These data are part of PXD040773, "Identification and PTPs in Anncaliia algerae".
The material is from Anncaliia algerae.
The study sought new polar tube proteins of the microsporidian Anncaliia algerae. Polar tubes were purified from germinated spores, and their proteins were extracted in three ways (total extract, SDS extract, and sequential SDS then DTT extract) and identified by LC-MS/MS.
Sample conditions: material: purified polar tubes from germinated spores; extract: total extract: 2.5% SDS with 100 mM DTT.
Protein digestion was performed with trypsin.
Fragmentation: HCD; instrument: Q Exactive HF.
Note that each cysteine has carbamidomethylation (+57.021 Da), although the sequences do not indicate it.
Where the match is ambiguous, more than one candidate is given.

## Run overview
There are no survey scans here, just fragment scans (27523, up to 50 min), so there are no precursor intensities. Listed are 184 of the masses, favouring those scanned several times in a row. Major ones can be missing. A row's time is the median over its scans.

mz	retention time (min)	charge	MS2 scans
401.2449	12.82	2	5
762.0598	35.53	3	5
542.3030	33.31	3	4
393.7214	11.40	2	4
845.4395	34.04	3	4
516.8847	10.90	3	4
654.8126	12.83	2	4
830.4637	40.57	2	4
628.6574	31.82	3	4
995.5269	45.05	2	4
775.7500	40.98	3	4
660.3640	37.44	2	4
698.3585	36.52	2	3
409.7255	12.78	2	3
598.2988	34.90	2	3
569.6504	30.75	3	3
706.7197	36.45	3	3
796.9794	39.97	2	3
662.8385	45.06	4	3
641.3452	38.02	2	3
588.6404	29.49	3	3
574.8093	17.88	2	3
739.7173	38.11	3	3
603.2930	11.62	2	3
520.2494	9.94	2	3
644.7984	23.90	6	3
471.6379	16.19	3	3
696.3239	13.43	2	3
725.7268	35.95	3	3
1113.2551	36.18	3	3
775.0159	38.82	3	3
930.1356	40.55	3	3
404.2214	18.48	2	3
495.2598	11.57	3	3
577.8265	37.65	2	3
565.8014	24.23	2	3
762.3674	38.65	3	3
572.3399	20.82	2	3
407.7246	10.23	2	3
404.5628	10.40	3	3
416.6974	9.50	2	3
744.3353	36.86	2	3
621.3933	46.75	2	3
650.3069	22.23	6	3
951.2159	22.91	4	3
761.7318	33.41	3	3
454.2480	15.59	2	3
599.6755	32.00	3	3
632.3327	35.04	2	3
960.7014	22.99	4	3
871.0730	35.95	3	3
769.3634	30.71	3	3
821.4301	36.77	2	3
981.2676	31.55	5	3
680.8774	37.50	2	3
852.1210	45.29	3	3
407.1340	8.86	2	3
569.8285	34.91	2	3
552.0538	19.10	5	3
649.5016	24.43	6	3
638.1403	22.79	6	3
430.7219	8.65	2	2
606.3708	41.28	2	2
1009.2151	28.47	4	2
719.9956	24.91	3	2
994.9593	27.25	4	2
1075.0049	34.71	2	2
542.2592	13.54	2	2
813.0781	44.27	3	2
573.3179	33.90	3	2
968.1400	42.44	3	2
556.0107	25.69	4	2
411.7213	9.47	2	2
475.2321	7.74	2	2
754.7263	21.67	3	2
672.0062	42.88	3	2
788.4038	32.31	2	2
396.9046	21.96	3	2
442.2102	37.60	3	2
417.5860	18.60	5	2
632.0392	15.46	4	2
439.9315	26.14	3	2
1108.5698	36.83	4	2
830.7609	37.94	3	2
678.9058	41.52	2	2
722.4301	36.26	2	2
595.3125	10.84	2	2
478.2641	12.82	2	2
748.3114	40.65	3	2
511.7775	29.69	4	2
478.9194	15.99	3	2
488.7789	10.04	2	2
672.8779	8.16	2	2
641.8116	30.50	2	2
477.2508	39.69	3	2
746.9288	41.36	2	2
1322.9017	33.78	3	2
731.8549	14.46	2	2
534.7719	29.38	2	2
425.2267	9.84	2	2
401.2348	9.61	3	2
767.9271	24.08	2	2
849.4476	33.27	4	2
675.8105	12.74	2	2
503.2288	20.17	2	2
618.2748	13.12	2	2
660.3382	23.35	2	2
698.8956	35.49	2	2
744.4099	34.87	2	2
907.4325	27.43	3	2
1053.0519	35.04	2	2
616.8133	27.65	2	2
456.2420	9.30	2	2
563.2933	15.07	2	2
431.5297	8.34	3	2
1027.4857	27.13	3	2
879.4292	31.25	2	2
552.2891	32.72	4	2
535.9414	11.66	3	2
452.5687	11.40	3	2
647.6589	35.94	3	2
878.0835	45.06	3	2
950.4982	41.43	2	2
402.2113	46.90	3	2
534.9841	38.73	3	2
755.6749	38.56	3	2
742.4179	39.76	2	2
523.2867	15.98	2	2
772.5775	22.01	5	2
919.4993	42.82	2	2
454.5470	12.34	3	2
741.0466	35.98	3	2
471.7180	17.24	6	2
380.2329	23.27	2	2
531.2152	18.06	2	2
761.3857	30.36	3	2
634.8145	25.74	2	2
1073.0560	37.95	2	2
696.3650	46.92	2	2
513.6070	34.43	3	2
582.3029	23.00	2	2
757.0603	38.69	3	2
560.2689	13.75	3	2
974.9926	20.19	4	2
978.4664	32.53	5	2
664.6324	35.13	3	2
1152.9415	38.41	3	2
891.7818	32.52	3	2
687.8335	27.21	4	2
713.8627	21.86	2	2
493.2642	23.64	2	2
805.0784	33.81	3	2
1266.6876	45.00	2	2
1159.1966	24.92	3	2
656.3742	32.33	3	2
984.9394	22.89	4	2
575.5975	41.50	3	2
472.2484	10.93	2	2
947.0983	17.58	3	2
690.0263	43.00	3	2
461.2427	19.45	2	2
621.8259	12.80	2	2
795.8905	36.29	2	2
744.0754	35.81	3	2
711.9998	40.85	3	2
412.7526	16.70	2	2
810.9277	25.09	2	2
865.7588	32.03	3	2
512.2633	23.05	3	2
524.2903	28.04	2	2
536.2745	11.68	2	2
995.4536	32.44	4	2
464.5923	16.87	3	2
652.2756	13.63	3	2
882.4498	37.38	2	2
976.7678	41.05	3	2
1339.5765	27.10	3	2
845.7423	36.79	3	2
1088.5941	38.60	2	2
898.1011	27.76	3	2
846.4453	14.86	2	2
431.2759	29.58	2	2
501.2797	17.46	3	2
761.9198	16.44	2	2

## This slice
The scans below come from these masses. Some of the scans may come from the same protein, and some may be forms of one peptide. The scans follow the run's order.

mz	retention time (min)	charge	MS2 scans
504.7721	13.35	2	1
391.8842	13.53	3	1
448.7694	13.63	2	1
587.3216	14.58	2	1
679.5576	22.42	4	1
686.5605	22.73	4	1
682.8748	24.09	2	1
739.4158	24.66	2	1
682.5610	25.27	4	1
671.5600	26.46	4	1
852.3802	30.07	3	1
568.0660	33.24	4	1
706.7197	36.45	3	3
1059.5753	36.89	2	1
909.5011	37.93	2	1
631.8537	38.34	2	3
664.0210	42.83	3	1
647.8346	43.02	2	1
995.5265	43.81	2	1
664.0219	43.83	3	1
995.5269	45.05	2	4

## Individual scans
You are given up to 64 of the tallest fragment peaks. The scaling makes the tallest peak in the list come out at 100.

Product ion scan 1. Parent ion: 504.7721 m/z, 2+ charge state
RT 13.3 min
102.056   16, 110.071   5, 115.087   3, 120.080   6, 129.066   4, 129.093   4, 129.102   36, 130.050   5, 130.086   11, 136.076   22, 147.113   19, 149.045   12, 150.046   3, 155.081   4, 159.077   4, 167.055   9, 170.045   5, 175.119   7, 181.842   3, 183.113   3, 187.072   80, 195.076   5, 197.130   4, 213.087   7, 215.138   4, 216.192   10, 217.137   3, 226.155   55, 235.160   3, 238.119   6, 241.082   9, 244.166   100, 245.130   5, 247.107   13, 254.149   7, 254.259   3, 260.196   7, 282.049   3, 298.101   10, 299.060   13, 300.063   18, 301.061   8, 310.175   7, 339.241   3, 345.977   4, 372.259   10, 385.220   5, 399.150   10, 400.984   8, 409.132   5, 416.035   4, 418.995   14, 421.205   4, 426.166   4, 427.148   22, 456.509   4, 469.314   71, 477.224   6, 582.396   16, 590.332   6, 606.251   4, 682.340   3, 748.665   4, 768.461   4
Peak assignments:
147.113 → y1+ +K
244.166 → y2+ +P
372.259 → y3+ +K
469.314 → y4+ +P
235.160 → y4++
582.396 → y5+ +I
768.461 → y7+ +GE
241.082 → b2+ +(pyro)-QE
298.101 → b3+ +G
427.148 → b4+ +E
129.102 → y1-H2O+
130.086 → y1-NH3+
226.155 → y2-H2O+
409.132 → b4-H2O+
213.087 → a2+
399.150 → a4+
339.241 → internal IPK
102.056 → Imm-E
Proposed peptide: (pyro)-QEGEIPKPK (confidence 0.99)

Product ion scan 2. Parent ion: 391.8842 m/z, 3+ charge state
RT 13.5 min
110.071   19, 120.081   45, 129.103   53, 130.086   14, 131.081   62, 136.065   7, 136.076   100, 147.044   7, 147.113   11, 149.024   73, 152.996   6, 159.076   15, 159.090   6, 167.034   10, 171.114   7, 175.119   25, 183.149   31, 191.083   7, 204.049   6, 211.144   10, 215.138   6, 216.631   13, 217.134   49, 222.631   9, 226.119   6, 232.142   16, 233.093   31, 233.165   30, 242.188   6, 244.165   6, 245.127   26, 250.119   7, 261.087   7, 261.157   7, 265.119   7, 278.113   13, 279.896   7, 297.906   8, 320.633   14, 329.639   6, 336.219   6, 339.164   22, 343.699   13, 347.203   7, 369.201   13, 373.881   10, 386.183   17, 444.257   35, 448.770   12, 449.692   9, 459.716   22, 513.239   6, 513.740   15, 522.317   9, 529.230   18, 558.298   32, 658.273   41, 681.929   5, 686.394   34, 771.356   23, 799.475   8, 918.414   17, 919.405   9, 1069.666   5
Peak assignments:
175.119 → y1+ +R
347.203 → y3+ +TA
444.257 → y4+ +P
222.631 → y4++
558.298 → y5+ +N
686.394 → y6+ +K
343.699 → y6++
799.475 → y7+ +L
448.770 → y8++ +P
278.113 → b2+ +YN
261.087 → b2-NH3+
250.119 → a2+
136.076 → Imm-Y
Proposed peptide: YNPLKNPTAR (confidence 0.99)

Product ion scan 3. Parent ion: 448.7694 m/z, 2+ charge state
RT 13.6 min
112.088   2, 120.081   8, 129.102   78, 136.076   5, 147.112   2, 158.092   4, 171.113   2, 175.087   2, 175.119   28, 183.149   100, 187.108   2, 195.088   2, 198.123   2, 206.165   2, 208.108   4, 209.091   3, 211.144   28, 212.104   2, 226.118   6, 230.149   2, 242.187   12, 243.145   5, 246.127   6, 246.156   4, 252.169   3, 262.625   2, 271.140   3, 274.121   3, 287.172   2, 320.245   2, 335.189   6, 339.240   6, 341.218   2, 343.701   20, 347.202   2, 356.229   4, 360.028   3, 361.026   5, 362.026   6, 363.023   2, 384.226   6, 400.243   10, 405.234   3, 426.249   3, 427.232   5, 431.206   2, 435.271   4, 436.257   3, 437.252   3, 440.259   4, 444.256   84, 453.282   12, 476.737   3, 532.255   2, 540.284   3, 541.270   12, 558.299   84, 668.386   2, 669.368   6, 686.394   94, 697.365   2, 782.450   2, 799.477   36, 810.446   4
Relative to scan 2, this peptide measures about 277.11 Da lighter. The peaks in common include scan 2's y1+, y3+, y4+, y5+, y6+, y6++ and y7+.
Peak assignments:
175.119 → y1+ +R
246.156 → y2+ +A
347.202 → y3+ +T
444.256 → y4+ +P
558.299 → y5+ +N
686.394 → y6+ +K
343.701 → y6++
799.477 → y7+ +L
400.243 → y7++
211.144 → b2+ +PL
339.240 → b3+ +K
453.282 → b4+ +N
158.092 → y1-NH3+
426.249 → y4-H2O+
427.232 → y4-NH3+
540.284 → y5-H2O+
541.270 → y5-NH3+
271.140 → y5-NH3++
668.386 → y6-H2O+
669.368 → y6-NH3+
335.189 → y6-NH3++
782.450 → y7-NH3+
435.271 → b4-H2O+
436.257 → b4-NH3+
183.149 → a2+
440.259 → precursor-NH3++
212.104 → internal NP
242.187 → internal LK
243.145 → internal KN
356.229 → internal LKN
112.088 → Imm-R-NH3
Proposed peptide: PLKNPTAR (confidence 0.99)

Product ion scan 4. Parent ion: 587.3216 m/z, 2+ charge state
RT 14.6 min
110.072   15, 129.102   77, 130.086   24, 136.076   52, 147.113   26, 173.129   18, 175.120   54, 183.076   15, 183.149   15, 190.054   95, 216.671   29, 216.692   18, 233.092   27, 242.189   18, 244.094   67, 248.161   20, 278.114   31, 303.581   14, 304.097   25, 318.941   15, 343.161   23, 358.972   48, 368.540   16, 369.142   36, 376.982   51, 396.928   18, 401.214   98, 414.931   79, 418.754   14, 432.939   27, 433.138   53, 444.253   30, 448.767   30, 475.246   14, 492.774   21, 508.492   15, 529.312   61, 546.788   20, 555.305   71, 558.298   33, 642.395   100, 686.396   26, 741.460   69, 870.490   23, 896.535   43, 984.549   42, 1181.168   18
Same neutral mass as scan 2, in a different charge state. The peaks in common include that scan's b2+, y1+, y4+, y5+, y6+ and y8++.
Peak assignments:
175.120 → y1+ +R
444.253 → y4+ +PTA
558.298 → y5+ +N
686.396 → y6+ +K
896.535 → y8+ +PL
448.767 → y8++
278.114 → b2+ +YN
136.076 → Imm-Y
Proposed peptide: YNPLKNPTAR (confidence 0.99)

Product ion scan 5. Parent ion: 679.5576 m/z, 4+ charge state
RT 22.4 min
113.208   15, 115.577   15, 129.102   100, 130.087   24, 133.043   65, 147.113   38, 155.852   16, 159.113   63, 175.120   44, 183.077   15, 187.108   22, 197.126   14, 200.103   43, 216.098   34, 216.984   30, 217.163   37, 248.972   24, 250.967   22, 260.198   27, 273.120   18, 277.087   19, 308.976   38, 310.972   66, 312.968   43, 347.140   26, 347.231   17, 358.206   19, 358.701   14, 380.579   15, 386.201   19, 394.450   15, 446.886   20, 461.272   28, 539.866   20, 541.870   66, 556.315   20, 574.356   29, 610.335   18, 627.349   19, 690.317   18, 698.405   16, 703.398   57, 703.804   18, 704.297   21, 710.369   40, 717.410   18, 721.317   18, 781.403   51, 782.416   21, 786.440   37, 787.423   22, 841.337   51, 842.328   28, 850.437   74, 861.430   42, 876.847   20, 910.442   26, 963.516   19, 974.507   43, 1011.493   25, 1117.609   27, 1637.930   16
Peak assignments:
147.113 → y1+ +K
260.198 → y2+ +L
347.231 → y3+ +S
461.272 → y4+ +N
574.356 → y5+ +L
703.398 → y6+ +E
850.437 → y7+ +M(ox)
963.516 → y8+ +L
556.315 → b5+
703.804 → b13++
841.337 → b15++ +CD
876.847 → b16++ +A
129.102 → y1-H2O+
130.087 → y1-NH3+
786.440 → y7-CH4SO+
133.043 → Imm-C(cam)
Proposed peptide: KAQVEGEKDM(ox)CGGCDALM(ox)ELNSLK (confidence 0.90)

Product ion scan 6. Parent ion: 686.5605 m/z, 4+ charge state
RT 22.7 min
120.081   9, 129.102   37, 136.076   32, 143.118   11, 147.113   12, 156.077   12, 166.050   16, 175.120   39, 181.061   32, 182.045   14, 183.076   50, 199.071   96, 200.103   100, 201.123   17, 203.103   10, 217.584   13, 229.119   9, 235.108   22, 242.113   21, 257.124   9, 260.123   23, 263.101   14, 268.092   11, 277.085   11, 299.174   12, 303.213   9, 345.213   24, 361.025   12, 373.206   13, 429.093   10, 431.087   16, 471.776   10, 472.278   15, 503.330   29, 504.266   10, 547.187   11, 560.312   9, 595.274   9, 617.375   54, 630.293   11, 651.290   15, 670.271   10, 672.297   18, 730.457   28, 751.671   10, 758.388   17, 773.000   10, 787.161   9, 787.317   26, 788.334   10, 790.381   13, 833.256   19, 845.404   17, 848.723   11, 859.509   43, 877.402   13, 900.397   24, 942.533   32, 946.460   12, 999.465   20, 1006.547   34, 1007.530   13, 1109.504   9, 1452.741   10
Peak assignments:
175.120 → y1+ +R
303.213 → y2+ +K
503.330 → y4+ +SL
617.375 → y5+ +N
730.457 → y6+ +L
859.509 → y7+ +E
1006.547 → y8+ +M(ox)
560.312 → y9++ +L
790.381 → y14++
848.723 → y22+++
200.103 → b2+ +AQ
299.174 → b3+ +V
942.533 → y8-CH4SO+
758.388 → y14-CH4SO++
183.076 → b2-NH3+
Proposed peptide: AQVEGEKDM(ox)CGGCDALM(ox)ELNSLKR (confidence 0.90)

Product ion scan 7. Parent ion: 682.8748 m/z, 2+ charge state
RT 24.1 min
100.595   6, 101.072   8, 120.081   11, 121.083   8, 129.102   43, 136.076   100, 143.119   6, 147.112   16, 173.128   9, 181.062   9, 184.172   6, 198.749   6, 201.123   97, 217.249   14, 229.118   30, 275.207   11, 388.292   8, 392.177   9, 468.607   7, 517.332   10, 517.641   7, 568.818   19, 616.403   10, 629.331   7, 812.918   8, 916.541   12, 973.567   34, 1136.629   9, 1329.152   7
Peak assignments:
147.112 → y1+ +K
275.207 → y2+ +K
388.292 → y3+ +I
517.332 → y4+ +E
616.403 → y5+ +V
916.541 → y8+ +SNV
973.567 → y9+ +G
1136.629 → y10+ +Y
568.818 → y10++
229.118 → b2+ +DL
392.177 → b3+ +Y
129.102 → y1-H2O+
201.123 → a2+
136.076 → Imm-Y
Proposed peptide: DLYGSNVVEIKK (confidence 0.99)

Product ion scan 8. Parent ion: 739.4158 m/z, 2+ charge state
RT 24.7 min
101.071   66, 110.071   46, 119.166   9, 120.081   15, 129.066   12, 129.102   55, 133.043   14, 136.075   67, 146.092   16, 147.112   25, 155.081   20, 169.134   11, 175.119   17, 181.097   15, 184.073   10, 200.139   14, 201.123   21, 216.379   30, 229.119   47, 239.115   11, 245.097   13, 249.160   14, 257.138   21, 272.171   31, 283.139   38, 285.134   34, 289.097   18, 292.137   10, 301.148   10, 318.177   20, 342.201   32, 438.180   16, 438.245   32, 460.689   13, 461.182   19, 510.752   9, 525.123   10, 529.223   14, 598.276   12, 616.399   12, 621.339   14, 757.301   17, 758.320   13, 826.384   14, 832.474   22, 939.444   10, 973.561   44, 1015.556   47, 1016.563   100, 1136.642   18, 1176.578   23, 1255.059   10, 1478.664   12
Relative to scan 7, the neutral mass is about 113.08 Da heavier. Recurring here: scan 7's y1+, y5+, y9+ and y10+. Shifted by that mass: scan 7's b2+ to 342.201 (b3+ here).
Peak assignments:
147.112 → y1+ +K
616.399 → y5+
973.561 → y9+
1136.642 → y10+ +Y
229.119 → b2+ +ID
342.201 → b3+ +L
129.102 → y1-H2O+
201.123 → a2+
283.139 → internal SNV-H2O
301.148 → internal SNV
136.075 → Imm-Y
Proposed peptide: IDLYGSNVVEIKK (confidence 0.90)

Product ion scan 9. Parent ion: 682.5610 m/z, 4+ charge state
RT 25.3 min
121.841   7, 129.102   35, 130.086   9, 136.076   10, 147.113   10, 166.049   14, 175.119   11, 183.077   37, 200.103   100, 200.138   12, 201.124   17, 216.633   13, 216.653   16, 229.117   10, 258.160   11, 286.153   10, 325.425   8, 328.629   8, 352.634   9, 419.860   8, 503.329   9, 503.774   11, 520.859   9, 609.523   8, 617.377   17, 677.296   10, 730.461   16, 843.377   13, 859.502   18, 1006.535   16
Compared with scan 6, this peptide measures about 16.00 Da lighter. The peaks in common include that scan's b2+, y1+, y4+, y5+, y6+, y7+ and y8+. Moved by the same mass, divided by the ion's charge: that scan's y22+++ to 843.377.
Peak assignments:
175.119 → y1+ +R
503.329 → y4+ +SLK
617.377 → y5+ +N
730.461 → y6+ +L
859.502 → y7+ +E
1006.535 → y8+ +M(ox)
503.774 → y8++
843.377 → y22+++
200.103 → b2+ +AQ
200.138 → y3-NH3++
183.077 → b2-NH3+
201.124 → internal SL
229.117 → internal VE
Proposed peptide: AQVEGEKDMCGGCDALM(ox)ELNSLKR (confidence 0.85)

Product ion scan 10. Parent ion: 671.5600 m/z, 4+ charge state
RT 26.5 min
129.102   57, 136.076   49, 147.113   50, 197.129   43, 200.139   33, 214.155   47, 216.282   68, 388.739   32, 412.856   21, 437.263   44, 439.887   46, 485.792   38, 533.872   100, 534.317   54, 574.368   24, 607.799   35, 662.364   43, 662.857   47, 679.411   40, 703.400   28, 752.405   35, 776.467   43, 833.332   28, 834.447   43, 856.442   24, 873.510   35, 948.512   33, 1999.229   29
Peak assignments:
147.113 → y1+ +K
703.400 → y6+
834.447 → y7+ +M
200.139 → b2+ +KA
833.332 → b15++
129.102 → y1-H2O+
Proposed peptide: KAQVEGEKDMCGGCDALMELNSLK (confidence 0.60)

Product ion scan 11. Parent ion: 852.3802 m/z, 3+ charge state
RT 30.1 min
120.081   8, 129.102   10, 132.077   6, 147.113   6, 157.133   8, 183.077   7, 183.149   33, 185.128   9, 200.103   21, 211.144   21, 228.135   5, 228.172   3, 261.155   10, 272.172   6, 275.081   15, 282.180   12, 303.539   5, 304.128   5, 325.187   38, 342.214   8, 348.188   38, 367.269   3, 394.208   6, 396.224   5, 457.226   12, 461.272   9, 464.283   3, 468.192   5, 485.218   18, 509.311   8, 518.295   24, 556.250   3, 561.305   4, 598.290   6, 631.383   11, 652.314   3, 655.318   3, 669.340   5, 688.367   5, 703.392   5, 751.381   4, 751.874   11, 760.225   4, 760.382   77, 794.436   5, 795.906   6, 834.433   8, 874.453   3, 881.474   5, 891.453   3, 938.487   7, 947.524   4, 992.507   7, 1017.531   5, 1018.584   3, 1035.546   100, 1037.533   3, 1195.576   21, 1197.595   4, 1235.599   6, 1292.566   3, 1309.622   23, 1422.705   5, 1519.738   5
Relative to scan 5, the neutral mass is about 160.08 Da lighter. The peaks in common include that scan's y1+, y4+ and y6+.
Peak assignments:
147.113 → y1+ +K
461.272 → y4+ +NSL
703.392 → y6+ +EL
834.433 → y7+ +M
947.524 → y8+ +L
200.103 → b2+ +AQ
129.102 → y1-H2O+
183.077 → b2-NH3+
Proposed peptide: AQVEGEKDMCGGCDALMELNSLK (confidence 0.90)

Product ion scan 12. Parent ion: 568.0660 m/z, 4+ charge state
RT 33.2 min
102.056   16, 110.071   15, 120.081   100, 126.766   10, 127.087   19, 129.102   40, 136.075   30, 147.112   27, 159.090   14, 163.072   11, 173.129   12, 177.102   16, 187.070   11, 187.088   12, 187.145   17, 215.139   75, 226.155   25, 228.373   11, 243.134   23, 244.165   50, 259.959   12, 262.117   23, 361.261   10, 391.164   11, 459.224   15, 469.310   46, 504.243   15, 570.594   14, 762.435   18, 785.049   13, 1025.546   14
Relative to scan 1, the neutral mass is about 1260.71 Da heavier. Recurring here: scan 1's y1+, y2+ and y4+.
Peak assignments:
147.112 → y1+ +K
244.165 → y2+ +P
469.310 → y4+ +PK
1025.546 → y9+
762.435 → y14++
243.134 → b2+ +LE
504.243 → b4+ +FN
129.102 → y1-H2O+
226.155 → y2-H2O+
215.139 → a2+
187.070 → internal EG
262.117 → internal FN
102.056 → Imm-E
120.081 → Imm-F
Proposed peptide: LEFNELGSLLKQEGEIPKPK (confidence 0.90)

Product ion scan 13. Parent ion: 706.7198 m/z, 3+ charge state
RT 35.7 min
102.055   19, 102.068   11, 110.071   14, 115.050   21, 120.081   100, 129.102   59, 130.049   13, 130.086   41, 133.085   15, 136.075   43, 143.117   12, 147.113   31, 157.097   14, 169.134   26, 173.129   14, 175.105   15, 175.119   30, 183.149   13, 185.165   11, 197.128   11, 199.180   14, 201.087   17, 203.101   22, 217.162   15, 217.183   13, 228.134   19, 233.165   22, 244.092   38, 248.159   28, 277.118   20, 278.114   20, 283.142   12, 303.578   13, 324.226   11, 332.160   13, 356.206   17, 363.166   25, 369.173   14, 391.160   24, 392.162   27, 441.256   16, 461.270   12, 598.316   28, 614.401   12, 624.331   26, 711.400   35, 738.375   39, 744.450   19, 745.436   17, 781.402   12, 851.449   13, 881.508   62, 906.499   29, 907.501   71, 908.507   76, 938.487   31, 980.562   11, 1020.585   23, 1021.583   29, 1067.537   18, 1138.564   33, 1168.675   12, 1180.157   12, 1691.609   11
Peak assignments:
147.113 → y1+ +K
248.159 → y2+ +T
461.270 → y4+ +NV
624.331 → y5+ +Y
738.375 → y6+ +N
851.449 → y7+ +L
938.487 → y8+ +S
1067.537 → y9+ +E
1138.564 → y10+ +A
598.316 → b6+
711.400 → b7+ +L
356.206 → b7++
881.508 → b9+ +LG
441.256 → b9++
980.562 → b10+ +V
129.102 → y1-H2O+
130.086 → y1-NH3+
283.142 → b3-H2O+
228.134 → internal GVA
324.226 → internal PIL
102.055 → Imm-E
136.075 → Imm-Y
Proposed peptide: KDGSPILLGVAESLNYNVTK (confidence 0.99)

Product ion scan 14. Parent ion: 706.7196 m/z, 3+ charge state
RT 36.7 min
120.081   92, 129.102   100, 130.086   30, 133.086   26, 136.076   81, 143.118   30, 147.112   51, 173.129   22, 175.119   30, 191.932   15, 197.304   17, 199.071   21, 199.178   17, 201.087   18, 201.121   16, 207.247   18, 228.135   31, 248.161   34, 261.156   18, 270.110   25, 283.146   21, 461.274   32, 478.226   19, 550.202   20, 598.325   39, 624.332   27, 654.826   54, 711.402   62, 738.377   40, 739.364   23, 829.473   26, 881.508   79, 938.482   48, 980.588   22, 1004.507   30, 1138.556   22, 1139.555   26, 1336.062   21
The same precursor as scan 13. Shared peaks include scan 13's b9+, y1+, y2+, y4+, y5+, y6+, y8+ and y10+.
Peak assignments:
147.112 → y1+ +K
248.161 → y2+ +T
461.274 → y4+ +NV
624.332 → y5+ +Y
738.377 → y6+ +N
938.482 → y8+ +SL
1138.556 → y10+ +AE
598.325 → b6+
711.402 → b7+ +L
881.508 → b9+ +LG
980.588 → b10+ +V
129.102 → y1-H2O+
130.086 → y1-NH3+
283.146 → b3-H2O+
173.129 → internal SL-CO
201.087 → internal AE
201.121 → internal SL
228.135 → internal LN
478.226 → internal SLNY
136.076 → Imm-Y
1139.555 → y10+ isotope
Proposed peptide: KDGSPILLGVAESLNYNVTK (confidence 0.99)

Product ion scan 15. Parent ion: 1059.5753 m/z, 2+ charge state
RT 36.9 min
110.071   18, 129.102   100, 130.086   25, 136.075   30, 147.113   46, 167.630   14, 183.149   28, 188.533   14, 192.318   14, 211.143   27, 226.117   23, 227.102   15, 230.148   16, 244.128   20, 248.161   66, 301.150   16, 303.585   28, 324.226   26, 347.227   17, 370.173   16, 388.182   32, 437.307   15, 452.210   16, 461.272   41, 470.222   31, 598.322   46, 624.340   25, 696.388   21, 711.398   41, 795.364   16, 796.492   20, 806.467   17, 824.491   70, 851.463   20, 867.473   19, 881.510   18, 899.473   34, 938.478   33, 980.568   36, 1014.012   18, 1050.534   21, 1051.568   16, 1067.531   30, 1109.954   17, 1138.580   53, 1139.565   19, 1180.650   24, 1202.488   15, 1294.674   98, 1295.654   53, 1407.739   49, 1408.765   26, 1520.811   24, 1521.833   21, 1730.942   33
Same neutral mass as scan 14, in a different charge state and at about the same time. Shared peaks include scan 14's b9+, b10+, y1+, y2+, y4+, y5+, y8+ and y10+.
Peak assignments:
147.113 → y1+ +K
248.161 → y2+ +T
347.227 → y3+ +V
461.272 → y4+ +N
624.340 → y5+ +Y
851.463 → y7+ +LN
938.478 → y8+ +S
1067.531 → y9+ +E
1138.580 → y10+ +A
1294.674 → y12+ +GV
1407.739 → y13+ +L
1520.811 → y14+ +L
1730.942 → y16+ +PI
244.128 → b2+ +KD
301.150 → b3+ +G
388.182 → b4+ +S
598.322 → b6+ +PI
711.398 → b7+ +L
824.491 → b8+ +L
881.510 → b9+ +G
980.568 → b10+ +V
1180.650 → b12+ +AE
129.102 → y1-H2O+
130.086 → y1-NH3+
230.148 → y2-H2O+
226.117 → b2-H2O+
227.102 → b2-NH3+
370.173 → b4-H2O+
806.467 → b8-H2O+
796.492 → a8+
183.149 → internal PI-CO
211.143 → internal PI
324.226 → internal PIL
136.075 → Imm-Y
Proposed peptide: KDGSPILLGVAESLNYNVTK (confidence 0.99)

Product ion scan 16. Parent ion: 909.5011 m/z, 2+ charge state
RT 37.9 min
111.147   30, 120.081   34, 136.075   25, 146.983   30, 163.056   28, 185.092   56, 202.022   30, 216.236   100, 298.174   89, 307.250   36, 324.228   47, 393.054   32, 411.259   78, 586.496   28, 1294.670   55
Compared with scan 15, this peptide measures about 300.15 Da lighter. Shared peaks include that scan's y12+. Moved by the same mass: scan 15's b6+ to 298.174 (b3+ here), b7+ to 411.259 (b4+ here).
Peak assignments:
1294.670 → y12+
185.092 → b2+ +SP
298.174 → b3+ +I
411.259 → b4+ +L
324.228 → internal PIL
136.075 → Imm-Y
Proposed peptide: SPILLGVAESLNYNVTK (confidence 0.90)

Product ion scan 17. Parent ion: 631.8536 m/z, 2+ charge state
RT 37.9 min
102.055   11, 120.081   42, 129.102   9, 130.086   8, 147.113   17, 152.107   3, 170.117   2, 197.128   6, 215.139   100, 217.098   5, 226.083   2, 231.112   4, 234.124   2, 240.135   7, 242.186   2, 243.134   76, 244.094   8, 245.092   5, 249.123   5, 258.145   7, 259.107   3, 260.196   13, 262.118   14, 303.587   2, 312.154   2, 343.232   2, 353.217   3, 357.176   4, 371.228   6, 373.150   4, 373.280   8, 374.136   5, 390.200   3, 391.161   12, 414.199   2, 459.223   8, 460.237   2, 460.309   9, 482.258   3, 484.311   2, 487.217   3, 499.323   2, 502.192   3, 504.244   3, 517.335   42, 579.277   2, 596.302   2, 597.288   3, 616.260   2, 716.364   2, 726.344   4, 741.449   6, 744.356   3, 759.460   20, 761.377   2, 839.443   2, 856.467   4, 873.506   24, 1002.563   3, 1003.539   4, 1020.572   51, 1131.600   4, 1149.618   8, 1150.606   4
Relative to scan 12, the neutral mass is about 1006.54 Da lighter. Recurring here: that scan's b2+, b4+ and y1+.
Peak assignments:
147.113 → y1+ +K
260.196 → y2+ +L
373.280 → y3+ +L
460.309 → y4+ +S
517.335 → y5+ +G
759.460 → y7+ +EL
873.506 → y8+ +N
1020.572 → y9+ +F
1149.618 → y10+ +E
243.134 → b2+ +LE
390.200 → b3+ +F
504.244 → b4+ +N
129.102 → y1-H2O+
130.086 → y1-NH3+
242.186 → y2-H2O+
499.323 → y5-H2O+
741.449 → y7-H2O+
371.228 → y7-H2O++
1002.563 → y9-H2O+
1003.539 → y9-NH3+
1131.600 → y10-H2O+
487.217 → b4-NH3+
616.260 → b5-NH3+
215.139 → a2+
226.083 → internal NE-H2O
234.124 → internal FN-CO
240.135 → internal LGS-H2O
244.094 → internal NE
258.145 → internal LGS
262.118 → internal FN
357.176 → internal NEL
373.150 → internal EFN-H2O
391.161 → internal EFN
414.199 → internal NELG
102.055 → Imm-E
120.081 → Imm-F
Proposed peptide: LEFNELGSLLK (confidence 0.99)

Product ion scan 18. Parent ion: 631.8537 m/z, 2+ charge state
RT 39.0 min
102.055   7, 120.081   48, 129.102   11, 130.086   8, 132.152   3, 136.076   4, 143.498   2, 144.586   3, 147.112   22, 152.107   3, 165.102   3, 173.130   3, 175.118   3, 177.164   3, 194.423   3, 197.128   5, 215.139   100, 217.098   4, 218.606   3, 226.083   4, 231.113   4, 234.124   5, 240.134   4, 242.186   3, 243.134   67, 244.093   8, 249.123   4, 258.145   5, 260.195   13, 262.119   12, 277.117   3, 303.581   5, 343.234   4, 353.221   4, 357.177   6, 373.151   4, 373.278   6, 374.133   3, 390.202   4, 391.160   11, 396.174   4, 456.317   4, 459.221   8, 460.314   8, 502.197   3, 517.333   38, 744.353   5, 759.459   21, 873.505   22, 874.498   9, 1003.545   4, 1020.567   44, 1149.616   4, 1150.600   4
Same precursor as scan 17. Shared peaks include that scan's y2+, y3+, y4+, y5+, y7+, y8+, y9+ and y10+.
Peak assignments:
147.112 → y1+ +K
260.195 → y2+ +L
373.278 → y3+ +L
460.314 → y4+ +S
517.333 → y5+ +G
759.459 → y7+ +EL
873.505 → y8+ +N
1020.567 → y9+ +F
1149.616 → y10+ +E
243.134 → b2+ +LE
390.202 → b3+ +F
129.102 → y1-H2O+
130.086 → y1-NH3+
242.186 → y2-H2O+
1003.545 → y9-NH3+
215.139 → a2+
226.083 → internal NE-H2O
234.124 → internal FN-CO
240.134 → internal LGS-H2O
244.093 → internal NE
249.123 → internal EF-CO
258.145 → internal LGS
262.119 → internal FN
277.117 → internal EF
357.177 → internal NEL
373.151 → internal EFN-H2O
391.160 → internal EFN
102.055 → Imm-E
120.081 → Imm-F
Proposed peptide: LEFNELGSLLK (confidence 0.99)

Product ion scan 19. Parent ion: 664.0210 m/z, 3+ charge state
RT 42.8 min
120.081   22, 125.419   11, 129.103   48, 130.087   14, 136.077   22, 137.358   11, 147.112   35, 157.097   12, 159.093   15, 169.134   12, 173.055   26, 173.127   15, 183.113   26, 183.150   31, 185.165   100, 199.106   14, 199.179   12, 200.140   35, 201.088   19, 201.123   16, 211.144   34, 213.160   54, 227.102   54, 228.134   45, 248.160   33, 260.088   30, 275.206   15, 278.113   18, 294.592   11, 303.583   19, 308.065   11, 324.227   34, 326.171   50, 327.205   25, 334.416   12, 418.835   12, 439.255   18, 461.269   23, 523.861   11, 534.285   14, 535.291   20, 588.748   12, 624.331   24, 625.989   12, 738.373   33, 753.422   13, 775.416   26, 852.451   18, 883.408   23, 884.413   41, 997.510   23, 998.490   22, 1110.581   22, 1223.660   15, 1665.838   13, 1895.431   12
Against scan 15, this peptide measures about 128.09 Da lighter. Shared peaks include scan 15's y1+, y2+, y4+ and y5+. Shifted by that mass: scan 15's b3+ to 173.055 (b2+ here), b4+ to 260.088 (b3+ here), b9+ to 753.422 (b8+ here).
Peak assignments:
147.112 → y1+ +K
248.160 → y2+ +T
461.269 → y4+ +NV
624.331 → y5+ +Y
738.373 → y6+ +N
173.055 → b2+ +DG
260.088 → b3+ +S
753.422 → b8+
129.103 → y1-H2O+
130.087 → y1-NH3+
136.077 → Imm-Y
Proposed peptide: DGSPILLGVAESLNYNVTK (confidence 0.90)

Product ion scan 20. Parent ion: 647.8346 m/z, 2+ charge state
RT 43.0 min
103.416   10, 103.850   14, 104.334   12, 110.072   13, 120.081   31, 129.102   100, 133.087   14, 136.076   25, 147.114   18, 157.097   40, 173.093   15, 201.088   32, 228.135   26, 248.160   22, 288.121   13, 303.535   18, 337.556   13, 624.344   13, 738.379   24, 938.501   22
Compared with scan 19, the neutral mass is about 695.39 Da lighter. Recurring here: that scan's y1+, y2+, y5+ and y6+.
Peak assignments:
147.114 → y1+ +K
248.160 → y2+ +T
624.344 → y5+ +YNV
738.379 → y6+ +N
938.501 → y8+ +SL
157.097 → b2+ +GV
228.135 → b3+ +A
129.102 → a2+
173.093 → internal AE-CO
201.088 → internal AE
288.121 → internal AES
136.076 → Imm-Y
Proposed peptide: GVAESLNYNVTK (confidence 0.99)

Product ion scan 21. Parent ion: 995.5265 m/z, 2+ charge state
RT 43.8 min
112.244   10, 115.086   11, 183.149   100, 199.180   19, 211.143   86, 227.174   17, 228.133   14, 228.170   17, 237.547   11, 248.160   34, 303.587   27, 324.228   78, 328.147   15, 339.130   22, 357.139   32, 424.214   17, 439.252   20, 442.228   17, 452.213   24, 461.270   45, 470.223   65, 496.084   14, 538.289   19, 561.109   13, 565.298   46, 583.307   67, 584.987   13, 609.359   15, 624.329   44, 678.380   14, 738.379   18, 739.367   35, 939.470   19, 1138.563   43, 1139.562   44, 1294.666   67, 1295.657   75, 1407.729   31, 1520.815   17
The same neutral mass as scan 19, at another charge. The peaks in common include scan 19's y2+, y4+, y5+ and y6+.
Peak assignments:
248.160 → y2+ +TK
461.270 → y4+ +NV
624.329 → y5+ +Y
738.379 → y6+ +N
1138.563 → y10+
1294.666 → y12+ +GV
1407.729 → y13+ +L
1520.815 → y14+ +L
357.139 → b4+
470.223 → b5+ +I
583.307 → b6+ +L
339.130 → b4-H2O+
452.213 → b5-H2O+
565.298 → b6-H2O+
678.380 → b7-H2O+
442.228 → a5+
183.149 → internal PI-CO
199.180 → internal IL-CO
211.143 → internal PI
227.174 → internal IL
228.133 → internal LN
324.228 → internal PIL
1139.562 → y10+ isotope
Proposed peptide: DGSPILLGVAESLNYNVTK (confidence 0.99)

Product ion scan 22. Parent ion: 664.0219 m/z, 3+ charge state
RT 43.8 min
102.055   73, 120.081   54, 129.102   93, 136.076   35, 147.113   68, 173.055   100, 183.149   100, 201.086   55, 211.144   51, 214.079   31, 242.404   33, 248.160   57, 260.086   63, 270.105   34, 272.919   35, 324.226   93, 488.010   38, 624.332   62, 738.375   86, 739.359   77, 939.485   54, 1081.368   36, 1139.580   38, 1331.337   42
The same precursor as scan 19. Recurring here: scan 19's b2+, b3+, y1+, y2+, y5+ and y6+.
Peak assignments:
147.113 → y1+ +K
248.160 → y2+ +T
624.332 → y5+ +YNV
738.375 → y6+ +N
173.055 → b2+ +DG
260.086 → b3+ +S
1139.580 → b12+
129.102 → y1-H2O+
324.226 → internal PIL
102.055 → Imm-E
136.076 → Imm-Y
Proposed peptide: DGSPILLGVAESLNYNVTK (confidence 0.90)

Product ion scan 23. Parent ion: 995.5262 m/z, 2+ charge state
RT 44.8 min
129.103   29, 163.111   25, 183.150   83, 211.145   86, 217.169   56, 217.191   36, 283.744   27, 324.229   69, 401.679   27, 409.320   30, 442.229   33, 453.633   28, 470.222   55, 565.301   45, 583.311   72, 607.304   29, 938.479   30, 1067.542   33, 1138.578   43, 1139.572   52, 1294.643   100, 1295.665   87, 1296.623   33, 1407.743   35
Same precursor as scan 21. Shared peaks include that scan's b5+, b6+, y10+, y12+ and y13+.
Peak assignments:
938.479 → y8+
1067.542 → y9+ +E
1138.578 → y10+ +A
1294.643 → y12+ +GV
1407.743 → y13+ +L
470.222 → b5+
583.311 → b6+ +L
1139.572 → b12+
129.103 → y1-H2O+
607.304 → y5-NH3+
565.301 → b6-H2O+
442.229 → a5+
183.150 → internal PI-CO
211.145 → internal PI
324.229 → internal PIL
Proposed peptide: DGSPILLGVAESLNYNVTK (confidence 0.90)

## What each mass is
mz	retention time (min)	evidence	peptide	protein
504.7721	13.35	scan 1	(pyro)-QEGEIPKPK	Polar tube protein 2 (A0A059EWU7)
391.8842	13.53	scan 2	YNPLKNPTAR	Polar tube protein 2 (A0A059EWU7)
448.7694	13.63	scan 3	PLKNPTAR	Polar tube protein 2 (A0A059EWU7)
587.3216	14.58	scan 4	YNPLKNPTAR	Polar tube protein 2 (A0A059EWU7)
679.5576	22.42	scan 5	KAQVEGEKDM(ox)CGGCDALM(ox)ELNSLK	Polar tube protein 2 (A0A059EWU7)
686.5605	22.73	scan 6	AQVEGEKDM(ox)CGGCDALM(ox)ELNSLKR	Polar tube protein 2 (A0A059EWU7)
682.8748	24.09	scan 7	DLYGSNVVEIKK	Polar tube protein 2 (A0A059EWU7)
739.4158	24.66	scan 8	IDLYGSNVVEIKK	Polar tube protein 2 (A0A059EWU7)
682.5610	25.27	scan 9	AQVEGEKDMCGGCDALM(ox)ELNSLKR	Polar tube protein 2 (A0A059EWU7)
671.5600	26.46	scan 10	KAQVEGEKDMCGGCDALMELNSLK (uncertain)	Polar tube protein 2 (A0A059EWU7), if the peptide is right
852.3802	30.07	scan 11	AQVEGEKDMCGGCDALMELNSLK	Polar tube protein 2 (A0A059EWU7)
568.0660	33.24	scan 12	LEFNELGSLLKQEGEIPKPK	Polar tube protein 2 (A0A059EWU7)
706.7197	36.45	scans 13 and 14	KDGSPILLGVAESLNYNVTK	Polar tube protein 2 (A0A059EWU7)
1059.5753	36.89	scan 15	KDGSPILLGVAESLNYNVTK	Polar tube protein 2 (A0A059EWU7)
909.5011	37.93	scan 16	SPILLGVAESLNYNVTK	Polar tube protein 2 (A0A059EWU7)
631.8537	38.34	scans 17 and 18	LEFNELGSLLK	Polar tube protein 2 (A0A059EWU7)
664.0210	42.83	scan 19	DGSPILLGVAESLNYNVTK	Polar tube protein 2 (A0A059EWU7)
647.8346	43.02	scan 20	GVAESLNYNVTK	Polar tube protein 2 (A0A059EWU7)
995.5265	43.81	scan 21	DGSPILLGVAESLNYNVTK	Polar tube protein 2 (A0A059EWU7)
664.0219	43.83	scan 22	DGSPILLGVAESLNYNVTK	Polar tube protein 2 (A0A059EWU7)
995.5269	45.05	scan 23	DGSPILLGVAESLNYNVTK	Polar tube protein 2 (A0A059EWU7)

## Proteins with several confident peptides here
- Scans 1, 2, 3, 4, 5, 6, 7, 8, 9, 11, 12, 13, 14, 15, 16, 17, 18, 19, 20, 21, 22 and 23: 14 peptides of Polar tube protein 2 (H312_03393, A0A059EWU7). These scans cover residues 175-206, 212-241 and 256-280 of its 308 residues. Scan 10 may belong here too.